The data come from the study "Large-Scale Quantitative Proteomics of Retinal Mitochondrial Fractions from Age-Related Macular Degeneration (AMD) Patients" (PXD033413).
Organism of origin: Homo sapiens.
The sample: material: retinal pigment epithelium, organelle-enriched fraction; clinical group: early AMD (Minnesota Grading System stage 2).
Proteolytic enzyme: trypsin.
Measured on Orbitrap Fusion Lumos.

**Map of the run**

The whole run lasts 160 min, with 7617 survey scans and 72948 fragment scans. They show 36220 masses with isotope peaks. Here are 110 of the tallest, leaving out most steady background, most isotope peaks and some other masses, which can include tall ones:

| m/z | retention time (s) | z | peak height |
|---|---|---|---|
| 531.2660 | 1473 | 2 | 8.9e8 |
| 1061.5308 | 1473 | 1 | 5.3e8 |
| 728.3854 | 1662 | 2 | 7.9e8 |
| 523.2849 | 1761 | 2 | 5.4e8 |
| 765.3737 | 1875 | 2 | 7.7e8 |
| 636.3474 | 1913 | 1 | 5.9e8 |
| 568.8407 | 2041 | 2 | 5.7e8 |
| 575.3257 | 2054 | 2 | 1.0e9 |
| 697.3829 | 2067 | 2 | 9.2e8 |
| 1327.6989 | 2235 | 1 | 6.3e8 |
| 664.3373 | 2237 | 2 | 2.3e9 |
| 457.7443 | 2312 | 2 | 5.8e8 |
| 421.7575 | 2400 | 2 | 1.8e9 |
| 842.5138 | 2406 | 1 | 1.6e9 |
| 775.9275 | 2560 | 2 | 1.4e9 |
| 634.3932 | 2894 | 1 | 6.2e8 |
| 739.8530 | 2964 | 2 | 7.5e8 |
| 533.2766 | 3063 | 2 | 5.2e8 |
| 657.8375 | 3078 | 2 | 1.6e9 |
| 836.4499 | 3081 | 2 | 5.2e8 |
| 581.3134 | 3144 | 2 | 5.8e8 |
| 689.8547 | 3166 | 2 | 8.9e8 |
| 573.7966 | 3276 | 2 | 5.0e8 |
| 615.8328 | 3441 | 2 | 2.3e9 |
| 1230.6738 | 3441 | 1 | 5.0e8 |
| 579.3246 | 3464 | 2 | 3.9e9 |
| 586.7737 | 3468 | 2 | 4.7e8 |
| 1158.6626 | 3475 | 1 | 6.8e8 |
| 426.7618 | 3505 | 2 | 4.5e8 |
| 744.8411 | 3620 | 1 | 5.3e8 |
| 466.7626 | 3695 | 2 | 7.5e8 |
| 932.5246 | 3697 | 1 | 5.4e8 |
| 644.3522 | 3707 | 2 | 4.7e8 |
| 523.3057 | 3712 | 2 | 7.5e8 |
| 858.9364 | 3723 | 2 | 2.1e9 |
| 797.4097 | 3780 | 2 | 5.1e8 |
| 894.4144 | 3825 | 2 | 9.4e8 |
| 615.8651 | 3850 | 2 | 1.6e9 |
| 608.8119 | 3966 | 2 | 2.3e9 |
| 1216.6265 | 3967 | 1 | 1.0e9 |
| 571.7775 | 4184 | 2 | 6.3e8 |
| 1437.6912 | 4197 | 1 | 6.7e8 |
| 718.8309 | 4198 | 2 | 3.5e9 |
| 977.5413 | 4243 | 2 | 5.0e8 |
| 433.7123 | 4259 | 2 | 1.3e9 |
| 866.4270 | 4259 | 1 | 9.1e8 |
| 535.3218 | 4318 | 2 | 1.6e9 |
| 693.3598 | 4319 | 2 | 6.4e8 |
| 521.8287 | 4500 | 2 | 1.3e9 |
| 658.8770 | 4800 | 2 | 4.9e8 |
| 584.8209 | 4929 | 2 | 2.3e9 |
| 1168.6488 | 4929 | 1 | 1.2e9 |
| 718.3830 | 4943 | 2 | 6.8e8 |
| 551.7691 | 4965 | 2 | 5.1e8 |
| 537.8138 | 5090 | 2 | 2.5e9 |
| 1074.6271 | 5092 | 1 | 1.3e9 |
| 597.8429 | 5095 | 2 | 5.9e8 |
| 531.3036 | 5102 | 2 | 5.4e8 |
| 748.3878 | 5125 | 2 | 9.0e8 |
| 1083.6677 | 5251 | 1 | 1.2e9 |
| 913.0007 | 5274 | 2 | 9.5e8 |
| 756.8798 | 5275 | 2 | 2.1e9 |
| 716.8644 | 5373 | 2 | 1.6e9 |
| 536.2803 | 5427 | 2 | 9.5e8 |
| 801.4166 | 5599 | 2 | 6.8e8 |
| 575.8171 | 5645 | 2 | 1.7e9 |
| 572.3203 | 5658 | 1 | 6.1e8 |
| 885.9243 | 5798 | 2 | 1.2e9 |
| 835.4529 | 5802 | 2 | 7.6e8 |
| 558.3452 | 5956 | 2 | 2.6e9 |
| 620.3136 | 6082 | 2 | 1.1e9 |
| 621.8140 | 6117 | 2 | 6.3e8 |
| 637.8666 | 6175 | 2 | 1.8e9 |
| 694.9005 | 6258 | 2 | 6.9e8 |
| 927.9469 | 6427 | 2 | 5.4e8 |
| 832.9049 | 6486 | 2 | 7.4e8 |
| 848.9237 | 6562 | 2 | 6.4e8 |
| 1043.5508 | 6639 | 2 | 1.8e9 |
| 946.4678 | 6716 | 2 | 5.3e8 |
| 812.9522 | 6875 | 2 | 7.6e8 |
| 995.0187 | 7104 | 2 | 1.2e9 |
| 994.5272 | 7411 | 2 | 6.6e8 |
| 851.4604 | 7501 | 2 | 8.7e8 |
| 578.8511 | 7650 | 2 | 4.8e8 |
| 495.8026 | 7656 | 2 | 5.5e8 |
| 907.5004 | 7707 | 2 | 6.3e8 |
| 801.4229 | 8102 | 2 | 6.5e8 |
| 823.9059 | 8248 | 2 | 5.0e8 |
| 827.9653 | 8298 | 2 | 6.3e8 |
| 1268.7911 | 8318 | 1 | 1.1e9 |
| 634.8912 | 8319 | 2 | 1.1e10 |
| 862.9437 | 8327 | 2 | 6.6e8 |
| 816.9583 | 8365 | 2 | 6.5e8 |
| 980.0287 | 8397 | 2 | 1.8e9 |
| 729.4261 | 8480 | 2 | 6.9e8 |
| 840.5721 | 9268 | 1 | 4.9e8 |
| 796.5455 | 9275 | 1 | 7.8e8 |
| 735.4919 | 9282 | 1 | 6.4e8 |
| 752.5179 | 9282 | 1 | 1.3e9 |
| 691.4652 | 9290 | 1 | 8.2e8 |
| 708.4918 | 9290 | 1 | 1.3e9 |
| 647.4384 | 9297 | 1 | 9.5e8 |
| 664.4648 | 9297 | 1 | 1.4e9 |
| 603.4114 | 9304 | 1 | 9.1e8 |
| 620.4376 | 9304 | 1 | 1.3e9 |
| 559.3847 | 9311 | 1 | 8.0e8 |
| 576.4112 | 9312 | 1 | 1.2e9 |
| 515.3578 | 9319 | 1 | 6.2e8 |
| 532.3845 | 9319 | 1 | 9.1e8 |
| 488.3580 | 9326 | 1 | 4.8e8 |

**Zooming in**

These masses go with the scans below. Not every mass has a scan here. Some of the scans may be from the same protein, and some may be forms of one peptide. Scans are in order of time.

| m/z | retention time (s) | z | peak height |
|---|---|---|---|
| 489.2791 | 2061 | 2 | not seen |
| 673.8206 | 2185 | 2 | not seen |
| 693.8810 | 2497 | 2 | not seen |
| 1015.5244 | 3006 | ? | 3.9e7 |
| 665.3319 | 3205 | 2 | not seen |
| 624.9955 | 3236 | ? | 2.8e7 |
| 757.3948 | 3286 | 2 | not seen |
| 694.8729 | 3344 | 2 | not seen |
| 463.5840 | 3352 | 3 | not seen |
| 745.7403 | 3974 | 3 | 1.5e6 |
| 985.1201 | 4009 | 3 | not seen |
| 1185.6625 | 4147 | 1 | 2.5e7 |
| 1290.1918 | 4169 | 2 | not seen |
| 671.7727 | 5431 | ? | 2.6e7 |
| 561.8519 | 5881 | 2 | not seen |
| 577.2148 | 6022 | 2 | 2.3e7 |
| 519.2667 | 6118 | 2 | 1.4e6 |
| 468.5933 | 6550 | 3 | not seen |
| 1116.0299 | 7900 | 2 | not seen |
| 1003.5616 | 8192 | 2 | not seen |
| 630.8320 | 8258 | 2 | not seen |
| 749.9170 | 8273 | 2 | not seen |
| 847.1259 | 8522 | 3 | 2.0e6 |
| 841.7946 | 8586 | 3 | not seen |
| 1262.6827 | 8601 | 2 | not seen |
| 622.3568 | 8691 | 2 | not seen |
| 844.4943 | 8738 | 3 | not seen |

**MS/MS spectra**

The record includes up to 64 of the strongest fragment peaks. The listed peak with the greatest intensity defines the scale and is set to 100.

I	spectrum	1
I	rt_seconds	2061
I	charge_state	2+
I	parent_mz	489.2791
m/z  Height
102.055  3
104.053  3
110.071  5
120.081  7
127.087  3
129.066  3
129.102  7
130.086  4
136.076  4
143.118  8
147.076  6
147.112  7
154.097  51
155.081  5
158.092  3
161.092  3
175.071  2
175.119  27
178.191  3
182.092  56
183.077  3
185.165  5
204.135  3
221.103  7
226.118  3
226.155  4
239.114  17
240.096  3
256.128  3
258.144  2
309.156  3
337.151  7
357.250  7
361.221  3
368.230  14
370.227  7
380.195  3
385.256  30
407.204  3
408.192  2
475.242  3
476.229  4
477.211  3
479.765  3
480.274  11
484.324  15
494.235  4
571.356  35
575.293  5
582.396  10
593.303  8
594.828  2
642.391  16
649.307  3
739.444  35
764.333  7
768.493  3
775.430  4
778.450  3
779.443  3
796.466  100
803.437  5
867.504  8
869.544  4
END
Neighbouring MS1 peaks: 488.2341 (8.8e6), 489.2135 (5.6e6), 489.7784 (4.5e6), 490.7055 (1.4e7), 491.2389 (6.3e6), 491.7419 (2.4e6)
Peak annotations: -
Peptide: unknown

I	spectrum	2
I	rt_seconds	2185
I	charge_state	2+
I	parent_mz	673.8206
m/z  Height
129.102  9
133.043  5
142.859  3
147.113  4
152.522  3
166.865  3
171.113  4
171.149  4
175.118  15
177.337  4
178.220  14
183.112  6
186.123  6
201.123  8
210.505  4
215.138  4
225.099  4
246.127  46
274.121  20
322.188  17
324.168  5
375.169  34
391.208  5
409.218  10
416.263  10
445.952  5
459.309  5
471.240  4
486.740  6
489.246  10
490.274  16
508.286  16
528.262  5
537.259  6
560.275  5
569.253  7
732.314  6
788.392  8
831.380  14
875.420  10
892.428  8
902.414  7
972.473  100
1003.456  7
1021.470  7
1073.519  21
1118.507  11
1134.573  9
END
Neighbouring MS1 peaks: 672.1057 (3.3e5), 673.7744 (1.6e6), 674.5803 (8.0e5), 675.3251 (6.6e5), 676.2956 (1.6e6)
Peak annotations:
* 175.12 = y(1)
* 416.26 = y(3)
* 788.39 = y(7)
* 875.42 = y(8)
* 972.47 = y(9)
* 486.74 = y(9)++
* 1073.52 = y(10)
* 537.26 = y(10)++
* 274.12 = b(2)
* 375.17 = b(3)
* 528.26 = y(10)-H2O++
* 133.04 = a(1)
* 246.13 = a(2)
* 215.14 = internal LT
Peptide: C(cam)LTPSGAEDLQR
Conf.: 0.99
From: Retinol dehydrogenase 5 (RDH5, Q92781)

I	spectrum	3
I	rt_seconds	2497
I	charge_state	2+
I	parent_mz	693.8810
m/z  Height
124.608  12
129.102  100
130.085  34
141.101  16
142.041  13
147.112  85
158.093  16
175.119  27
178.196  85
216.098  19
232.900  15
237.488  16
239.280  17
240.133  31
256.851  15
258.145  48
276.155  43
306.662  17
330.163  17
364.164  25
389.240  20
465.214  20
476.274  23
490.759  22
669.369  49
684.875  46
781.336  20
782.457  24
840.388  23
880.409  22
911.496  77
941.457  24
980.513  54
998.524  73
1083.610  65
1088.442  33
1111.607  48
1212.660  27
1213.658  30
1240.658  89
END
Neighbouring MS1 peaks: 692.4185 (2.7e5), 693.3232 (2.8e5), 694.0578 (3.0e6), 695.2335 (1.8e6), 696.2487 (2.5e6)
Peak annotations:
* 147.11 = y(1)
* 276.16 = y(2)
* 389.24 = y(3)
* 476.27 = y(4)
* 669.37 = b(6)
* 782.46 = b(7)
* 911.50 = b(8)
* 998.52 = b(9)
* 1111.61 = b(10)
* 1240.66 = b(11)
* 129.10 = y(1)-H2O
* 130.09 = y(1)-NH3
* 258.15 = y(2)-H2O
* 1212.66 = y(11)-H2O
* 980.51 = b(9)-H2O
* 490.76 = b(9)-H2O++
* 1083.61 = a(10)
* 684.88 = precursor-H2O++
* 216.10 = internal TN
* 1213.66 = y(11)-H2O iso1
Peptide: RTPVTNLESLEK
Conf.: 0.99
From: Retinol dehydrogenase 5 (RDH5, Q92781)

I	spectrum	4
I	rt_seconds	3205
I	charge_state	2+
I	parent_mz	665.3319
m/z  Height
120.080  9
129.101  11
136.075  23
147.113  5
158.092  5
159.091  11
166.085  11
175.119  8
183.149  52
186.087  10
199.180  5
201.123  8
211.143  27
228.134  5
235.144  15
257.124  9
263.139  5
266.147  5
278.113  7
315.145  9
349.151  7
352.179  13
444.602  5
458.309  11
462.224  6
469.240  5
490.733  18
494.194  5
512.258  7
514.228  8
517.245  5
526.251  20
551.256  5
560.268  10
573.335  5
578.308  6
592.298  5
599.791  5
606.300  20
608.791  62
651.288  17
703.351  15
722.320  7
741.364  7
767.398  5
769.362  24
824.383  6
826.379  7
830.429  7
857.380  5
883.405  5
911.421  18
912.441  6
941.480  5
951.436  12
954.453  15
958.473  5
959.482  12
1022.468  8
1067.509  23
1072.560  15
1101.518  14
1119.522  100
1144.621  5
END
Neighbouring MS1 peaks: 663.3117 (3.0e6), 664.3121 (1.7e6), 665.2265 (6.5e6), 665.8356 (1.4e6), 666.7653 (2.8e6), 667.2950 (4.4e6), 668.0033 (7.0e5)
Peak annotations:
* 166.09 = y(1)
* 514.23 = y(5)
* 651.29 = y(6)
* 722.32 = y(7)
* 951.44 = y(9)
* 1022.47 = y(10)
* 1119.52 = y(11)
* 560.27 = y(11)++
* 608.79 = y(12)++
* 211.14 = b(2)
* 1101.52 = y(11)-H2O
* 551.26 = y(11)-H2O++
* 599.79 = y(12)-H2O++
* 183.15 = a(2)
* 186.09 = internal GGA
* 278.11 = internal YGG
* 349.15 = internal YGGA
* 469.24 = internal PATQA
* 606.30 = internal PATQAH
* 120.08 = immonium F
* 136.08 = immonium Y
Peptide: LPPATQAHYGGAF
Conf.: 0.99
From: Retinol dehydrogenase 5 (RDH5, Q92781)

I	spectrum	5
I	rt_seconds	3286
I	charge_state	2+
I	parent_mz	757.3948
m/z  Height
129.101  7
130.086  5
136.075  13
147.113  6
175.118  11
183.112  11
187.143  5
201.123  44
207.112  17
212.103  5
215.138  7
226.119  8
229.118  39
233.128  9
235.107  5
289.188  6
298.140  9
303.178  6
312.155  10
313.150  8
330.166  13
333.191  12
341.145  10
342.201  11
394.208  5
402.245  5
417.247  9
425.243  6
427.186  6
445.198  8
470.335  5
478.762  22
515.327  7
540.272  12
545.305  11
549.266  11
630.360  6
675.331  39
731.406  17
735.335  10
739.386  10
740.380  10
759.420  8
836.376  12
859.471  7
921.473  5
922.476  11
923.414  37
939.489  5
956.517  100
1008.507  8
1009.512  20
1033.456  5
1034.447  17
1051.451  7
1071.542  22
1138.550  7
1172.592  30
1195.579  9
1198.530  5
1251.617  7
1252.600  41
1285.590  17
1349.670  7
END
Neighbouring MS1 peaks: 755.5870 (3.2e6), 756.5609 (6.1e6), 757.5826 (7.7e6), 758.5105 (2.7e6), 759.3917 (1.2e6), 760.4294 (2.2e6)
Peak annotations:
* 147.11 = y(1)
* 289.19 = y(3)
* 417.25 = y(4)
* 545.31 = y(5)
* 731.41 = y(7)
* 859.47 = y(8)
* 956.52 = y(9)
* 478.76 = y(9)++
* 1071.54 = y(10)
* 1172.59 = y(11)
* 229.12 = b(2)
* 342.20 = b(3)
* 129.10 = y(1)-H2O
* 130.09 = y(1)-NH3
* 939.49 = y(9)-NH3
* 425.24 = b(4)-H2O
* 540.27 = b(5)-H2O
* 1349.67 = b(13)-H2O
* 201.12 = a(2)
* 187.14 = internal IT-CO
* 215.14 = internal IT
* 226.12 = internal PQ
* 312.16 = internal DIT-H2O
* 313.15 = internal PQS
* 330.17 = internal DIT
* 341.15 = internal DPQ
Peptide: LDITDPQSVQQAAK
Conf.: 0.99
From: Retinol dehydrogenase 5 (RDH5, Q92781)

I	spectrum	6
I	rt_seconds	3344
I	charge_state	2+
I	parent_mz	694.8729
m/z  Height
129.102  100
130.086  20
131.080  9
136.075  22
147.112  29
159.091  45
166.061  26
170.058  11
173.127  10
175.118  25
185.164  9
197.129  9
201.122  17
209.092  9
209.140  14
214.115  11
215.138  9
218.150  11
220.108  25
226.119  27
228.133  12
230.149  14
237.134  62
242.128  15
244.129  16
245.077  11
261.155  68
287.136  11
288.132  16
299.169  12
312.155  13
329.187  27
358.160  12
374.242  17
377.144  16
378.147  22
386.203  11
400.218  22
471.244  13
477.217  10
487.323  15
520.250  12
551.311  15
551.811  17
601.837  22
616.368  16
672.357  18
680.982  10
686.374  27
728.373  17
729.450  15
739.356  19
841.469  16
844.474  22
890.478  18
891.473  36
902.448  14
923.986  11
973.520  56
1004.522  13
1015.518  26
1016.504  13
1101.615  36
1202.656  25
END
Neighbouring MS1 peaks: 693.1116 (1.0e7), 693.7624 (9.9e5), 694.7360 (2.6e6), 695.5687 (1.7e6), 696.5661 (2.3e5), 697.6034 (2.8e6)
Peak annotations:
* 147.11 = y(1)
* 261.16 = y(2)
* 374.24 = y(3)
* 487.32 = y(4)
* 616.37 = y(5)
* 729.45 = y(6)
* 844.47 = y(7)
* 973.52 = y(8)
* 1101.62 = y(9)
* 551.31 = y(9)++
* 1202.66 = y(10)
* 601.84 = y(10)++
* 288.13 = b(2)
* 1015.52 = b(8)
* 129.10 = y(1)-H2O
* 130.09 = y(1)-NH3
* 244.13 = y(2)-NH3
* 686.37 = precursor-NH3++
* 358.16 = internal EDL
* 471.24 = internal DLEL
* 159.09 = immonium W
* 551.81 = y(9)++ iso1
Peptide: WTKEDLELINK
Conf.: 0.99
From: Mevalonate kinase (MVK, Q03426)

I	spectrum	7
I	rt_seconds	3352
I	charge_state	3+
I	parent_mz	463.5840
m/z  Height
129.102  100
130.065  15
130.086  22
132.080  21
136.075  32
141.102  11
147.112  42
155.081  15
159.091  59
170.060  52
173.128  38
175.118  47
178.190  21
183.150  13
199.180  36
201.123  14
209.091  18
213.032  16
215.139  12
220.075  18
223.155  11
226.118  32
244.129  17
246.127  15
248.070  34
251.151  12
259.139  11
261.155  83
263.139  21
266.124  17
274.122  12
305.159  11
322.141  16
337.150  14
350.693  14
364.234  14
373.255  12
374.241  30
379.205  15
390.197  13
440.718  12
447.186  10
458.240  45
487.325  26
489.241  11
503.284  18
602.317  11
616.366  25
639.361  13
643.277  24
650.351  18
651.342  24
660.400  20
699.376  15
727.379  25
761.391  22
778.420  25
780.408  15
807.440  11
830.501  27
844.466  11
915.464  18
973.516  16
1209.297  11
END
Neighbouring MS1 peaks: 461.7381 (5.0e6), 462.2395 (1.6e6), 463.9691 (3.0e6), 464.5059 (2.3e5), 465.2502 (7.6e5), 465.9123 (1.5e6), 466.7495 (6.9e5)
Same neutral mass as scan 6, at another charge and at about the same time. Shared peaks include scan 6's y(1), y(2), y(3), y(4), y(5), y(7) and y(8).
Peak annotations:
* 147.11 = y(1)
* 261.16 = y(2)
* 374.24 = y(3)
* 487.33 = y(4)
* 616.37 = y(5)
* 844.47 = y(7)
* 973.52 = y(8)
* 129.10 = y(1)-H2O
* 130.09 = y(1)-NH3
* 244.13 = y(2)-NH3
* 643.28 = b(5)-NH3
* 322.14 = b(5)-NH3++
* 159.09 = immonium W
Peptide: WTKEDLELINK
Conf.: 0.99
From: Mevalonate kinase (MVK, Q03426)
Likely co-fragmented peptide: SC(cam)LLHQFIENK/3 at m/z 463.57, with b(2) 248.07, y(3) 390.20, y(4) 503.28, y(5) 650.35, y(7) 915.46

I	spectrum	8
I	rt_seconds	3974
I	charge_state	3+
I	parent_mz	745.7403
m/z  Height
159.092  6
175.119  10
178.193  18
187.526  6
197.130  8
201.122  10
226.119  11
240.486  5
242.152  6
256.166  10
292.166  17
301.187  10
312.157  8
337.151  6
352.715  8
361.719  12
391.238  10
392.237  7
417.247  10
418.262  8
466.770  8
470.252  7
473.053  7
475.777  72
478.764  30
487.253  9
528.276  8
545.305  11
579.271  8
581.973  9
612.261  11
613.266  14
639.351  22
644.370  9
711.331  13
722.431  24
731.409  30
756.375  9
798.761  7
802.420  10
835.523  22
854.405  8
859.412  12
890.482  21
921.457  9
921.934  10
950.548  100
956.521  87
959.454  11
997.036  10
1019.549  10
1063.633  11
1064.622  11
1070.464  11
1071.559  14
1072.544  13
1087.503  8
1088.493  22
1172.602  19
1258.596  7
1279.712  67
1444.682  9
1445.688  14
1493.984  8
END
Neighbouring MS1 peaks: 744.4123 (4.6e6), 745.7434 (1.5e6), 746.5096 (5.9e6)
Against scan 5, the neutral mass is about 721.42 Da heavier. The peaks in common include scan 5's y(4), y(5), y(7), y(9), y(9)++, y(10) and y(11). Shifted by that mass: scan 5's b(2) to 950.55 (b(8) here), b(3) to 1063.63 (b(9) here).
Peak annotations:
* 417.25 = y(4)
* 545.31 = y(5)
* 644.37 = y(6)
* 731.41 = y(7)
* 956.52 = y(9)
* 478.76 = y(9)++
* 1071.56 = y(10)
* 1172.60 = y(11)
* 722.43 = b(6)
* 361.72 = b(6)++
* 835.52 = b(7)
* 418.26 = b(7)++
* 950.55 = b(8)
* 475.78 = b(8)++
* 1063.63 = b(9)
* 1279.71 = b(11)
* 201.12 = y(2)-NH3
* 528.28 = y(5)-NH3
* 470.25 = y(9)-NH3++
* 352.72 = b(6)-H2O++
* 466.77 = b(8)-H2O++
* 226.12 = internal PQ
Peptide: RLHTTLLDITDPQSVQQAAK
Conf.: 0.99
From: Retinol dehydrogenase 5 (RDH5, Q92781)

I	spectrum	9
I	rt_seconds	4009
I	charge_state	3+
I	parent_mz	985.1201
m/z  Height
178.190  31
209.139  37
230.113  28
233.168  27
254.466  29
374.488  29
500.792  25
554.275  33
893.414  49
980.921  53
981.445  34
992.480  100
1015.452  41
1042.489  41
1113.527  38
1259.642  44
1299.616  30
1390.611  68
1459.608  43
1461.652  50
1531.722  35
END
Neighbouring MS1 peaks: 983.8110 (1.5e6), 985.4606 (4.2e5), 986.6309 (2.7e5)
Peak annotations: -
Peptide: no reliable match

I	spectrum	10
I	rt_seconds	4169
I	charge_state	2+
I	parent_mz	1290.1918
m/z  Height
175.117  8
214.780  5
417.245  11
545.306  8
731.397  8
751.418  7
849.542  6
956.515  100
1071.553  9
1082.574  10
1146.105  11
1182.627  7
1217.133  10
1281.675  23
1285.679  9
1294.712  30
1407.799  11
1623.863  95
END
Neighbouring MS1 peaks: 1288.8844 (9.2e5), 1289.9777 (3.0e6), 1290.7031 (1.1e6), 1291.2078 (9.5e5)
Relative to scan 8, the neutral mass is about 344.17 Da heavier. The peaks in common include scan 8's y(4), y(5), y(7), y(9) and y(10). Moved by the same mass: that scan's b(8) to 1294.71 (b(12) here), b(9) to 1407.80 (b(13) here), b(11) to 1623.86 (b(15) here).
Peak annotations:
* 417.25 = y(4)
* 545.31 = y(5)
* 731.40 = y(7)
* 956.52 = y(9)
* 1071.55 = y(10)
* 1285.68 = y(12)
* 751.42 = b(7)
* 1294.71 = b(12)
* 1407.80 = b(13)
* 1623.86 = b(15)
* 1146.11 = b(21)++
* 1217.13 = b(23)++
* 1281.68 = precursor-NH3++
Peptide: VASSRLHTTLLDITDPQSVQQAAK
Conf.: 0.90
From: Retinol dehydrogenase 5 (RDH5, Q92781)

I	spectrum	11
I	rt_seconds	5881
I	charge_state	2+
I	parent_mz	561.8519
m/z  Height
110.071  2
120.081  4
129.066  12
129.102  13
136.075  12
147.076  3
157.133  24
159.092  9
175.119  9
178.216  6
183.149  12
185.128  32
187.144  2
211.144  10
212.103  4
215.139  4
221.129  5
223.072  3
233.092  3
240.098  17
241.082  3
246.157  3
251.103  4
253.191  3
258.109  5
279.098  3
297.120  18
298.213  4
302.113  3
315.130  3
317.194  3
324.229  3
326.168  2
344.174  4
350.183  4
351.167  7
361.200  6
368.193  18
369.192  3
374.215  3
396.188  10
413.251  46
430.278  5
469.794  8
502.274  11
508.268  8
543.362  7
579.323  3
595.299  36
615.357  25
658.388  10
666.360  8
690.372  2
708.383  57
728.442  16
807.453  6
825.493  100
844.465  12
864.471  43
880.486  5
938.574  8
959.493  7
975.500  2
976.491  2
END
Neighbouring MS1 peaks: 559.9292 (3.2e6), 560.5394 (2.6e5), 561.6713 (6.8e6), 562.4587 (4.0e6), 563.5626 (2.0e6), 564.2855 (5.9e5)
Peak annotations:
* 175.12 = y(1)
* 246.16 = y(2)
* 374.22 = y(3)
* 502.27 = y(4)
* 615.36 = y(5)
* 728.44 = y(6)
* 825.49 = y(7)
* 413.25 = y(7)++
* 938.57 = y(8)
* 469.79 = y(8)++
* 185.13 = b(2)
* 298.21 = b(3)
* 157.13 = a(2)
* 324.23 = internal LLP
Peptide: ALLPLLQQAR
Conf.: 0.99
From: Retinol dehydrogenase 5 (RDH5, Q92781)

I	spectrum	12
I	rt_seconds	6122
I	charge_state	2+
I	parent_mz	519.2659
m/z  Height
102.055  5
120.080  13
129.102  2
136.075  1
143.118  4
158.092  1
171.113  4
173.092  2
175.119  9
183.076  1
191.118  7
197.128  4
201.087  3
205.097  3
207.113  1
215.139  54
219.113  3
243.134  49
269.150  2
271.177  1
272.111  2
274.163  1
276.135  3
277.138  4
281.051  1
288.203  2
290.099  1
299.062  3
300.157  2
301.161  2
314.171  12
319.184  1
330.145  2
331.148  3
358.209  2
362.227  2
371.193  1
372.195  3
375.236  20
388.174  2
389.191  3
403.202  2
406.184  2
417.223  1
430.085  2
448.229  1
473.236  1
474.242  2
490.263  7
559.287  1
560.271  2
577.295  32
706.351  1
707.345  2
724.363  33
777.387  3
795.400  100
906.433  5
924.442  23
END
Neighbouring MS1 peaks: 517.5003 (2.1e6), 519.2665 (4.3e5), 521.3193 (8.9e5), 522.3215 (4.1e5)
Peak annotations:
* 175.12 = y(1)
* 288.20 = y(2)
* 375.24 = y(3)
* 490.26 = y(4)
* 577.30 = y(5)
* 724.36 = y(6)
* 795.40 = y(7)
* 924.44 = y(8)
* 243.13 = b(2)
* 314.17 = b(3)
* 158.09 = y(1)-NH3
* 271.18 = y(2)-NH3
* 358.21 = y(3)-NH3
* 473.24 = y(4)-NH3
* 559.29 = y(5)-H2O
* 560.27 = y(5)-NH3
* 706.35 = y(6)-H2O
* 777.39 = y(7)-H2O
* 906.43 = y(8)-H2O
* 215.14 = a(2)
* 173.09 = internal EA-CO
* 183.08 = internal EA-H2O
* 191.12 = internal AF-CO
* 201.09 = internal EA
* 219.11 = internal AF
* 290.10 = internal SDS
* 102.06 = immonium E
* 120.08 = immonium F
Peptide: LEAFSDSLR
Conf.: 0.99
From: Retinol dehydrogenase 5 (RDH5, Q92781)

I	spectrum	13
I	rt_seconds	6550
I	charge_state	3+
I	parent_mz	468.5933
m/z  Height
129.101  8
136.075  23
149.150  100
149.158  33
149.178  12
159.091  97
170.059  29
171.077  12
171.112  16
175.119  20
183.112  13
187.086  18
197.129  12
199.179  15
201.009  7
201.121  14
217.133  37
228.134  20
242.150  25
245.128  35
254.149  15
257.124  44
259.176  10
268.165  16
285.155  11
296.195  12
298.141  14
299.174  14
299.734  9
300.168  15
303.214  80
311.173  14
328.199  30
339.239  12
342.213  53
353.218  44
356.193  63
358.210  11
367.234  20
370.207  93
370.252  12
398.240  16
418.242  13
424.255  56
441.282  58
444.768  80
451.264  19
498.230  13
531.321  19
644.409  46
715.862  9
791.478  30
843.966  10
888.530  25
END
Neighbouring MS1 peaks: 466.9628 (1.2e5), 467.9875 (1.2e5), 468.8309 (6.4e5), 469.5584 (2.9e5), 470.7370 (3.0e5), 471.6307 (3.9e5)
Peak annotations:
* 175.12 = y(1)
* 303.21 = y(2)
* 418.24 = y(3)
* 531.32 = y(4)
* 644.41 = y(5)
* 791.48 = y(6)
* 888.53 = y(7)
* 444.77 = y(7)++
* 498.23 = b(4)-H2O
* 358.21 = internal PFL
* 159.09 = immonium W
Peptide: ESLWPFLIDKR
Conf.: 0.99
From: Methionine adenosyltransferase 2 subunit beta (MAT2B, Q9NZL9)

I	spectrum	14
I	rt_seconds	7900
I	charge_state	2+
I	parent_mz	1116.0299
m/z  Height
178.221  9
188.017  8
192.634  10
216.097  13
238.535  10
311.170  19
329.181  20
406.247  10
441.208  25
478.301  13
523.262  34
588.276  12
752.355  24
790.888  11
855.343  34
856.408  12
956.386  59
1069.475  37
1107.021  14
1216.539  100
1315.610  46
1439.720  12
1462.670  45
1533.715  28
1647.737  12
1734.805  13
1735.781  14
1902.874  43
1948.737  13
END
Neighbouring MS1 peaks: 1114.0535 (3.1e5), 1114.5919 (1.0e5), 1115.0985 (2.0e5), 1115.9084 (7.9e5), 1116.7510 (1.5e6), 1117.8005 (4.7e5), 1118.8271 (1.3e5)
Peak annotations:
* 523.26 = y(5)
* 855.34 = y(8)
* 956.39 = y(9)
* 1069.48 = y(10)
* 1216.54 = y(11)
* 1315.61 = y(12)
* 1462.67 = y(13)
* 1533.72 = y(14)
* 1647.74 = y(15)
* 1734.81 = y(16)
* 1902.87 = y(18)
* 216.10 = b(2)
* 329.18 = b(3)
* 311.17 = b(3)-H2O
* 752.36 = b(8)-NH3
* 1107.02 = precursor-H2O++
* 441.21 = internal PASNA
* 588.28 = internal PASNAF
Peptide: QSLPASNAFVFITGC(cam)DSGFGR
Conf.: 0.99
From: Retinol dehydrogenase 5 (RDH5, Q92781)

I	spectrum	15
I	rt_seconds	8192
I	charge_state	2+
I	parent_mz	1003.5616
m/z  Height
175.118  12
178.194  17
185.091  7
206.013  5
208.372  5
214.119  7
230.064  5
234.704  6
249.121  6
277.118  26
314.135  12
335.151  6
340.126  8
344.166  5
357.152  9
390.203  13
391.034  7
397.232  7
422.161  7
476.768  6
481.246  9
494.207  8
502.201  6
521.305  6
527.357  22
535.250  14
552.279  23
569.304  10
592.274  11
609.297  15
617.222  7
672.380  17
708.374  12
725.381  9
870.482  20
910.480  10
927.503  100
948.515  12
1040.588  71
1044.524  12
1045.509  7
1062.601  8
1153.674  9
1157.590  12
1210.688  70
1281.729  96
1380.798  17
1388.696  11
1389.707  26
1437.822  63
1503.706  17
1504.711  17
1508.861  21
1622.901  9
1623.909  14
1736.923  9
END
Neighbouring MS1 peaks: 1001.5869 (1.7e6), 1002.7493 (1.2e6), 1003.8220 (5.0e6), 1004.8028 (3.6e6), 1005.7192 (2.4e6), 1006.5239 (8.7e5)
Peak annotations:
* 175.12 = y(1)
* 672.38 = y(5)
* 870.48 = y(7)
* 927.50 = y(8)
* 1040.59 = y(9)
* 1153.67 = y(10)
* 1210.69 = y(11)
* 1281.73 = y(12)
* 1380.80 = y(13)
* 1437.82 = y(14)
* 1508.86 = y(15)
* 1622.90 = y(16)
* 1736.92 = y(17)
* 569.30 = b(6)
* 910.48 = y(8)-NH3
* 481.25 = b(5)-NH3
* 552.28 = b(6)-NH3
* 609.30 = b(7)-NH3
* 708.37 = b(8)-NH3
* 948.52 = b(11)-H2O
* 1062.60 = b(12)-NH3
* 214.12 = internal VN
* 357.15 = internal NNAG
* 1623.91 = y(16) iso1
Peptide: GLVNNAGVAGIIGPTPWLTR
Conf.: 0.99
From: Retinol dehydrogenase 5 (RDH5, Q92781)

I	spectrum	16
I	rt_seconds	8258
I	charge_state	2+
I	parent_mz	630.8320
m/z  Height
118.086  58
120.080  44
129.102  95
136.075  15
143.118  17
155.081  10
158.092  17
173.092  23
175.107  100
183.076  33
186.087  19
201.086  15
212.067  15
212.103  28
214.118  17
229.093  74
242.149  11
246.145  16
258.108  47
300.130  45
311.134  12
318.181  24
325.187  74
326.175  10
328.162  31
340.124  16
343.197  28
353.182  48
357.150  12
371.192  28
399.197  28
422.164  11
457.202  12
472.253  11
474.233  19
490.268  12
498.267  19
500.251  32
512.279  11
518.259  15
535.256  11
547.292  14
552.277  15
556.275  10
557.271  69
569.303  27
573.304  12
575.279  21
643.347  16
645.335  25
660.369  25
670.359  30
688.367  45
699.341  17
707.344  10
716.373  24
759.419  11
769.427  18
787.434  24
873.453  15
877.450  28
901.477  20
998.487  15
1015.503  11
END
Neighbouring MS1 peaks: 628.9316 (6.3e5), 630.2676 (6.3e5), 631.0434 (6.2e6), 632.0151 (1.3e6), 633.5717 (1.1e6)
Peak annotations:
* 118.09 = y(1)
* 175.11 = y(2)
* 246.15 = y(3)
* 474.23 = y(5)
* 573.30 = y(6)
* 201.09 = b(2)
* 258.11 = b(3)
* 371.19 = b(4)
* 518.26 = b(5)
* 575.28 = b(6)
* 688.37 = b(7)
* 787.43 = b(8)
* 901.48 = b(9)
* 457.20 = y(5)-NH3
* 556.28 = y(6)-NH3
* 873.45 = y(9)-NH3
* 183.08 = b(2)-H2O
* 353.18 = b(4)-H2O
* 500.25 = b(5)-H2O
* 557.27 = b(6)-H2O
* 670.36 = b(7)-H2O
* 769.43 = b(8)-H2O
* 998.49 = b(10)-NH3
* 173.09 = a(2)
* 343.20 = a(4)
* 490.27 = a(5)
* 660.37 = a(7)
* 158.09 = internal NA-CO
* 186.09 = internal NA
* 214.12 = internal VN
* 229.09 = internal NN
* 242.15 = internal AGL
* 300.13 = internal NNA
* 318.18 = internal GLF
* 328.16 = internal VNN
* 357.15 = internal NNAG
* 399.20 = internal VNNA
* 120.08 = immonium F
Peptide: EAGLFGLVNNAGV
Conf.: 0.99
From: Retinol dehydrogenase 5 (RDH5, Q92781)

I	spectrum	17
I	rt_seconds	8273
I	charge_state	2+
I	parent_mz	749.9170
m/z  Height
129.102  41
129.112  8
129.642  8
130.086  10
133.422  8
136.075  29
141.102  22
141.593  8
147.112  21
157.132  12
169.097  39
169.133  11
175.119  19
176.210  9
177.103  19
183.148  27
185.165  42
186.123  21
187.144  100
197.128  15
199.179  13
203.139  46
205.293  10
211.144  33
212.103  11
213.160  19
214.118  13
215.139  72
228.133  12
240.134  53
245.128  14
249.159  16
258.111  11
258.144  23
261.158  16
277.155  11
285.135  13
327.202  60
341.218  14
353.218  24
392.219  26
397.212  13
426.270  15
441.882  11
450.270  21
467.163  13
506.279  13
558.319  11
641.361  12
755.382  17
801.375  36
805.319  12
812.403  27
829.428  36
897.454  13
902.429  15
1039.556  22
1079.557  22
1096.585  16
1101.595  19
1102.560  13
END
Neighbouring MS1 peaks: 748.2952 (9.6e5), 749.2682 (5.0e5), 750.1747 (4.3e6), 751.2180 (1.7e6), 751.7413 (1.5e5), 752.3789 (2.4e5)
Peak annotations:
* 203.14 = y(2)
* 213.16 = b(2)
* 327.20 = b(3)
* 426.27 = b(4)
* 641.36 = b(6)
* 829.43 = b(8)
* 1039.56 = b(10)
* 1096.59 = b(11)
* 755.38 = b(7)-NH3
* 812.40 = b(8)-NH3
* 1079.56 = b(11)-NH3
* 185.17 = a(2)
* 240.13 = internal GVT-H2O
* 258.14 = internal GVT
Peptide: VLNVNTMGPIGVTLA
Conf.: 0.99
From: Retinol dehydrogenase 5 (RDH5, Q92781)

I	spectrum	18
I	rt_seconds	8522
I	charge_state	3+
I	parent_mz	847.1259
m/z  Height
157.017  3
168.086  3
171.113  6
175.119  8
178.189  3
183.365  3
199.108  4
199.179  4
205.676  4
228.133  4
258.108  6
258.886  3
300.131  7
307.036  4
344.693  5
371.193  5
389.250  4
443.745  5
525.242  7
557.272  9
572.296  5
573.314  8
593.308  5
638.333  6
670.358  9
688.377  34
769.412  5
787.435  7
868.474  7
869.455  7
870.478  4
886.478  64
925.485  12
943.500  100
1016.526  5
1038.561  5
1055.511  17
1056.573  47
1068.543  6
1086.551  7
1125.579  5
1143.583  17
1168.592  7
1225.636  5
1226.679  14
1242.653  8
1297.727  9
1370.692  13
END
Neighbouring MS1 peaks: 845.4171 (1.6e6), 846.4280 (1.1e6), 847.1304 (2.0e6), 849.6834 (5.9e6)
Compared with scan 16, the neutral mass is about 1278.71 Da heavier. The peaks in common include that scan's b(3), b(4), b(7) and b(8).
Peak annotations:
* 175.12 = y(1)
* 389.25 = y(3)
* 344.69 = y(5)++
* 886.48 = y(7)
* 443.75 = y(7)++
* 943.50 = y(8)
* 1056.57 = y(9)
* 1226.68 = y(11)
* 1297.73 = y(12)
* 258.11 = b(3)
* 371.19 = b(4)
* 688.38 = b(7)
* 787.44 = b(8)
* 1086.55 = b(11)
* 1143.58 = b(12)
* 1242.65 = b(13)
* 1370.69 = b(15)
* 573.31 = y(4)-H2O
* 868.47 = y(7)-H2O
* 869.46 = y(7)-NH3
* 925.49 = y(8)-H2O
* 1038.56 = y(9)-H2O
* 557.27 = b(6)-H2O
* 670.36 = b(7)-H2O
* 769.41 = b(8)-H2O
* 1068.54 = b(11)-H2O
* 1125.58 = b(12)-H2O
* 1225.64 = b(13)-NH3
* 171.11 = internal GL
* 199.11 = internal PT
* 228.13 = internal AGV
* 300.13 = internal NNA
Peptide: EAGLFGLVNNAGVAGIIGPTPW(ox)LTR
Conf.: 0.55
Close rivals: EAGLFGLVNNAGVAGIIGPTP(ox)WLTR (prob. 0.15); other (prob. 0.30)
From: Retinol dehydrogenase 5 (RDH5, Q92781), if the peptide is right

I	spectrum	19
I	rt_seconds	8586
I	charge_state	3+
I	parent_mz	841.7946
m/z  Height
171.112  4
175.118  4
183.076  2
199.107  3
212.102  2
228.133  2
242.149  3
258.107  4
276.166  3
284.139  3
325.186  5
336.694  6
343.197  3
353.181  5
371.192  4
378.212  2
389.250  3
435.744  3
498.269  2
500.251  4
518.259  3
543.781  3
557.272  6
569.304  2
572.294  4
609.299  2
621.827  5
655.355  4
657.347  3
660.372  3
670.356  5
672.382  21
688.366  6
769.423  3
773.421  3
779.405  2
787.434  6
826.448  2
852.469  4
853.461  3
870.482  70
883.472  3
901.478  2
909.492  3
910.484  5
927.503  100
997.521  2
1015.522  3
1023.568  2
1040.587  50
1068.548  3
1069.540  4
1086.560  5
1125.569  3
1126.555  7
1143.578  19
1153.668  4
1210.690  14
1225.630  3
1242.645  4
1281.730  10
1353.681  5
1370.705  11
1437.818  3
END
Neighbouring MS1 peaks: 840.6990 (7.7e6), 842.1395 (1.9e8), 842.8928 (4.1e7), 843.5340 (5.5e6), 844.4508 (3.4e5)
Relative to scan 15, the neutral mass is about 517.25 Da heavier. Recurring here: that scan's y(5), y(7), y(8), y(9), y(10), y(11), y(12) and y(14). Shifted by that mass: scan 15's b(6) to 1086.56 (b(11) here).
Peak annotations:
* 175.12 = y(1)
* 276.17 = y(2)
* 389.25 = y(3)
* 672.38 = y(5)
* 336.69 = y(5)++
* 870.48 = y(7)
* 435.74 = y(7)++
* 927.50 = y(8)
* 1040.59 = y(9)
* 1153.67 = y(10)
* 1210.69 = y(11)
* 1281.73 = y(12)
* 1437.82 = y(14)
* 258.11 = b(3)
* 371.19 = b(4)
* 518.26 = b(5)
* 688.37 = b(7)
* 787.43 = b(8)
* 901.48 = b(9)
* 1015.52 = b(10)
* 1086.56 = b(11)
* 1143.58 = b(12)
* 1242.65 = b(13)
* 1370.71 = b(15)
* 655.36 = y(5)-NH3
* 378.21 = y(6)-H2O++
* 852.47 = y(7)-H2O
* 853.46 = y(7)-NH3
* 909.49 = y(8)-H2O
* 910.48 = y(8)-NH3
* 1023.57 = y(9)-NH3
* 183.08 = b(2)-H2O
* 353.18 = b(4)-H2O
* 500.25 = b(5)-H2O
* 557.27 = b(6)-H2O
* 670.36 = b(7)-H2O
* 769.42 = b(8)-H2O
* 883.47 = b(9)-H2O
* 1068.55 = b(11)-H2O
* 1125.57 = b(12)-H2O
* 1126.56 = b(12)-NH3
* 1225.63 = b(13)-NH3
* 1353.68 = b(15)-NH3
* 343.20 = a(4)
* 660.37 = a(7)
* 171.11 = internal GL
* 199.11 = internal PT
* 228.13 = internal AGV
* 242.15 = internal AGL
* 284.14 = internal PW
* 498.27 = internal TPWL
Peptide: EAGLFGLVNNAGVAGIIGPTPWLTR
Conf.: 0.99
From: Retinol dehydrogenase 5 (RDH5, Q92781)

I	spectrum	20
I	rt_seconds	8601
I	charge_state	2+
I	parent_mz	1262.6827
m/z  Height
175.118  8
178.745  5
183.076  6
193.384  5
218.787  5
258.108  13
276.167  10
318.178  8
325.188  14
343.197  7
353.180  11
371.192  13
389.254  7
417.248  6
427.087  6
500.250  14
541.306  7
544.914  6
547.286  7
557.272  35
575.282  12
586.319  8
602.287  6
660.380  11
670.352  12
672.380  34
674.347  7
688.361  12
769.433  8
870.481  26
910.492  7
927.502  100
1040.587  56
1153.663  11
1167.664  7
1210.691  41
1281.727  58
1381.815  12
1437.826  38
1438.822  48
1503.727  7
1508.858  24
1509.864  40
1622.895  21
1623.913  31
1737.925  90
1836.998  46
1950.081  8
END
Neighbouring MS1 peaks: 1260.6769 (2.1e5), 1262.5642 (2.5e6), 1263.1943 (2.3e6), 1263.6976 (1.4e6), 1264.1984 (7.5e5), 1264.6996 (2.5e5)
Compared with scan 19, the neutral mass is about 0.99 Da heavier. Recurring here: scan 19's y(5), y(7), y(8), y(9), y(10), y(11), y(12) and y(14).
Peak annotations:
* 175.12 = y(1)
* 276.17 = y(2)
* 389.25 = y(3)
* 672.38 = y(5)
* 870.48 = y(7)
* 927.50 = y(8)
* 1040.59 = y(9)
* 1153.66 = y(10)
* 1210.69 = y(11)
* 1281.73 = y(12)
* 1437.83 = y(14)
* 1508.86 = y(15)
* 1622.90 = y(16)
* 1737.93 = y(17)
* 1837.00 = y(18)
* 1950.08 = y(19)
* 258.11 = b(3)
* 371.19 = b(4)
* 575.28 = b(6)
* 688.36 = b(7)
* 183.08 = b(2)-H2O
* 353.18 = b(4)-H2O
* 500.25 = b(5)-H2O
* 557.27 = b(6)-H2O
* 670.35 = b(7)-H2O
* 343.20 = a(4)
* 547.29 = a(6)
* 318.18 = internal GLF
* 417.25 = internal FGLV
* 1438.82 = y(14) iso1
* 1509.86 = y(15) iso1
Peptide: EAGLFGLVN(deam)NAGVAGIIGPTPWLTR
Conf.: 0.98
From: Retinol dehydrogenase 5 (RDH5, Q92781)

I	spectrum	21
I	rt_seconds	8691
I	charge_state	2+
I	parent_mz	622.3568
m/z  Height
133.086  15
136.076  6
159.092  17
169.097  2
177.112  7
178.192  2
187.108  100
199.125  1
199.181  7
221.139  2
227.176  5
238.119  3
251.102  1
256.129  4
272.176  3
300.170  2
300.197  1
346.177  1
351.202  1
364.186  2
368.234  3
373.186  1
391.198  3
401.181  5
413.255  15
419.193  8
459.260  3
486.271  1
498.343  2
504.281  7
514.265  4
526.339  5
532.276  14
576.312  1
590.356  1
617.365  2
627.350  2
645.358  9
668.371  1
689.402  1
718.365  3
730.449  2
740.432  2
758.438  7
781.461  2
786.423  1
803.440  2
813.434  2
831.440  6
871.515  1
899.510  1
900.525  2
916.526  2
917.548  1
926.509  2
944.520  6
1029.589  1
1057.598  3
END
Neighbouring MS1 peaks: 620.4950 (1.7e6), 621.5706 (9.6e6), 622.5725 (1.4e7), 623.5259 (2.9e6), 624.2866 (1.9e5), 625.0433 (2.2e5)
Peak annotations:
* 187.11 = y(2)
* 227.18 = b(2)
* 413.26 = b(3)
* 526.34 = b(4)
* 781.46 = b(7)
* 944.52 = b(8)
* 1057.60 = b(9)
* 169.10 = y(2)-H2O
* 532.28 = y(5)-H2O
* 926.51 = b(8)-H2O
* 199.18 = a(2)
* 498.34 = a(4)
* 916.53 = a(8)
* 238.12 = internal PAS-H2O
* 251.10 = internal SY
* 256.13 = internal PAS
* 272.18 = internal LW-CO
* 300.17 = internal LW
* 346.18 = internal SYL-H2O
* 364.19 = internal SYL
* 419.19 = internal PASY
* 136.08 = immonium Y
* 159.09 = immonium W
Peptide: LLWLPASYLPA
Conf.: 0.99
From: Retinol dehydrogenase 5 (RDH5, Q92781)

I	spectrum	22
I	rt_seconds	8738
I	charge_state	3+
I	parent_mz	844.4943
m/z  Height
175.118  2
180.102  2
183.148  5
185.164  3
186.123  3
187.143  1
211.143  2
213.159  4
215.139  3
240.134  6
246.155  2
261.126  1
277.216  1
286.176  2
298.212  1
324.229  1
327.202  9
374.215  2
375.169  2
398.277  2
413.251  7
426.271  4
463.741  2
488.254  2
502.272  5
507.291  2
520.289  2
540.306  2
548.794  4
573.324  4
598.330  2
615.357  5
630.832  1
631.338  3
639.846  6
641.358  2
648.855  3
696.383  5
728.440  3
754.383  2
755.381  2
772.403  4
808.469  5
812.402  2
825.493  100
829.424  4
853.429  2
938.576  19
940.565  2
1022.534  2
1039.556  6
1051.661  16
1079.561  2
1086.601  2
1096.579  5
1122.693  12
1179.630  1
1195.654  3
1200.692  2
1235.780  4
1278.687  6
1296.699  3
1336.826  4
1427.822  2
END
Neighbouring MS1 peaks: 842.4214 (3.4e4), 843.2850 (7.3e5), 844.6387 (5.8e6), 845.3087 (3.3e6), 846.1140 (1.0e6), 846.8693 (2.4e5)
Against scan 17, this peptide measures about 1032.64 Da heavier. The peaks in common include that scan's b(2), b(3), b(4), b(6), b(8), b(10) and b(11). Moved by the same mass: that scan's y(2) to 1235.78 (y(11) here).
Peak annotations:
* 175.12 = y(1)
* 246.16 = y(2)
* 374.22 = y(3)
* 502.27 = y(4)
* 615.36 = y(5)
* 728.44 = y(6)
* 825.49 = y(7)
* 413.25 = y(7)++
* 938.58 = y(8)
* 1051.66 = y(9)
* 1122.69 = y(10)
* 1235.78 = y(11)
* 1336.83 = y(12)
* 213.16 = b(2)
* 327.20 = b(3)
* 426.27 = b(4)
* 641.36 = b(6)
* 772.40 = b(7)
* 829.42 = b(8)
* 1039.56 = b(10)
* 1096.58 = b(11)
* 1195.65 = b(12)
* 1296.70 = b(13)
* 598.33 = y(5)-NH3
* 808.47 = y(7)-NH3
* 754.38 = b(7)-H2O
* 755.38 = b(7)-NH3
* 812.40 = b(8)-NH3
* 1022.53 = b(10)-NH3
* 1079.56 = b(11)-NH3
* 1278.69 = b(13)-H2O
* 185.16 = a(2)
* 398.28 = a(4)
* 183.15 = internal PI-CO
* 187.14 = internal TL-CO
* 211.14 = internal PI
* 215.14 = internal TL
* 286.18 = internal TLA
* 298.21 = internal LAL
* 324.23 = internal LLP
Peptide: VLNVNTMGPIGVTLALLPLLQQAR
Conf.: 0.99
From: Retinol dehydrogenase 5 (RDH5, Q92781)

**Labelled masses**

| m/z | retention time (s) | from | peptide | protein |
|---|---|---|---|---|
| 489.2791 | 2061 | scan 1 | unassigned | - |
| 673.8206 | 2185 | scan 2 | C(cam)LTPSGAEDLQR | RDH5 |
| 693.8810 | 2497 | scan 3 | RTPVTNLESLEK | RDH5 |
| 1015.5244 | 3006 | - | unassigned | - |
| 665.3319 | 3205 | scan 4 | LPPATQAHYGGAF | RDH5 |
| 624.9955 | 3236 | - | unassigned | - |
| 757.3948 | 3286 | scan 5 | LDITDPQSVQQAAK | RDH5 |
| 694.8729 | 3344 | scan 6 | WTKEDLELINK | MVK |
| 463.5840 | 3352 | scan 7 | WTKEDLELINK | MVK |
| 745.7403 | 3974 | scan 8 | RLHTTLLDITDPQSVQQAAK | RDH5 |
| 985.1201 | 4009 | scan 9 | unassigned | - |
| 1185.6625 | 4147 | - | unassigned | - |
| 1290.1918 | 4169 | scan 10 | VASSRLHTTLLDITDPQSVQQAAK | RDH5 |
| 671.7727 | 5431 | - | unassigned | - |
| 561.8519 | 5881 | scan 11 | ALLPLLQQAR | RDH5 |
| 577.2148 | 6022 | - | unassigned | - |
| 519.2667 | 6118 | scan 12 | LEAFSDSLR | RDH5 |
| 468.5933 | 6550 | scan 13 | ESLWPFLIDKR | MAT2B |
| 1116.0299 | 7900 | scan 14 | QSLPASNAFVFITGC(cam)DSGFGR | RDH5 |
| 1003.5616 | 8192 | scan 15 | GLVNNAGVAGIIGPTPWLTR | RDH5 |
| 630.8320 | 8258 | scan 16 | EAGLFGLVNNAGV | RDH5 |
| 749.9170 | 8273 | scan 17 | VLNVNTMGPIGVTLA | RDH5 |
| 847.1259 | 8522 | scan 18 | EAGLFGLVNNAGVAGIIGPTPW(ox)LTR (uncertain) | RDH5, if the peptide is right |
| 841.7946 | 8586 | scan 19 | EAGLFGLVNNAGVAGIIGPTPWLTR | RDH5 |
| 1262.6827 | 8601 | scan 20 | EAGLFGLVN(deam)NAGVAGIIGPTPWLTR | RDH5 |
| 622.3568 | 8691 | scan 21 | LLWLPASYLPA | RDH5 |
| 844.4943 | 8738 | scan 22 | VLNVNTMGPIGVTLALLPLLQQAR | RDH5 |

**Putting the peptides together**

- Scans 2, 3, 4, 5, 8, 10, 11, 12, 14, 15, 16, 17, 19, 20, 21 and 22: 15 peptides of Retinol dehydrogenase 5 (RDH5, Q92781). These scans cover residues 22-42, 59-94, 102-126, 132-155, 182-190, 209-220, 229-241 and 289-299 of its 318 residues. Scan 18 may belong here too.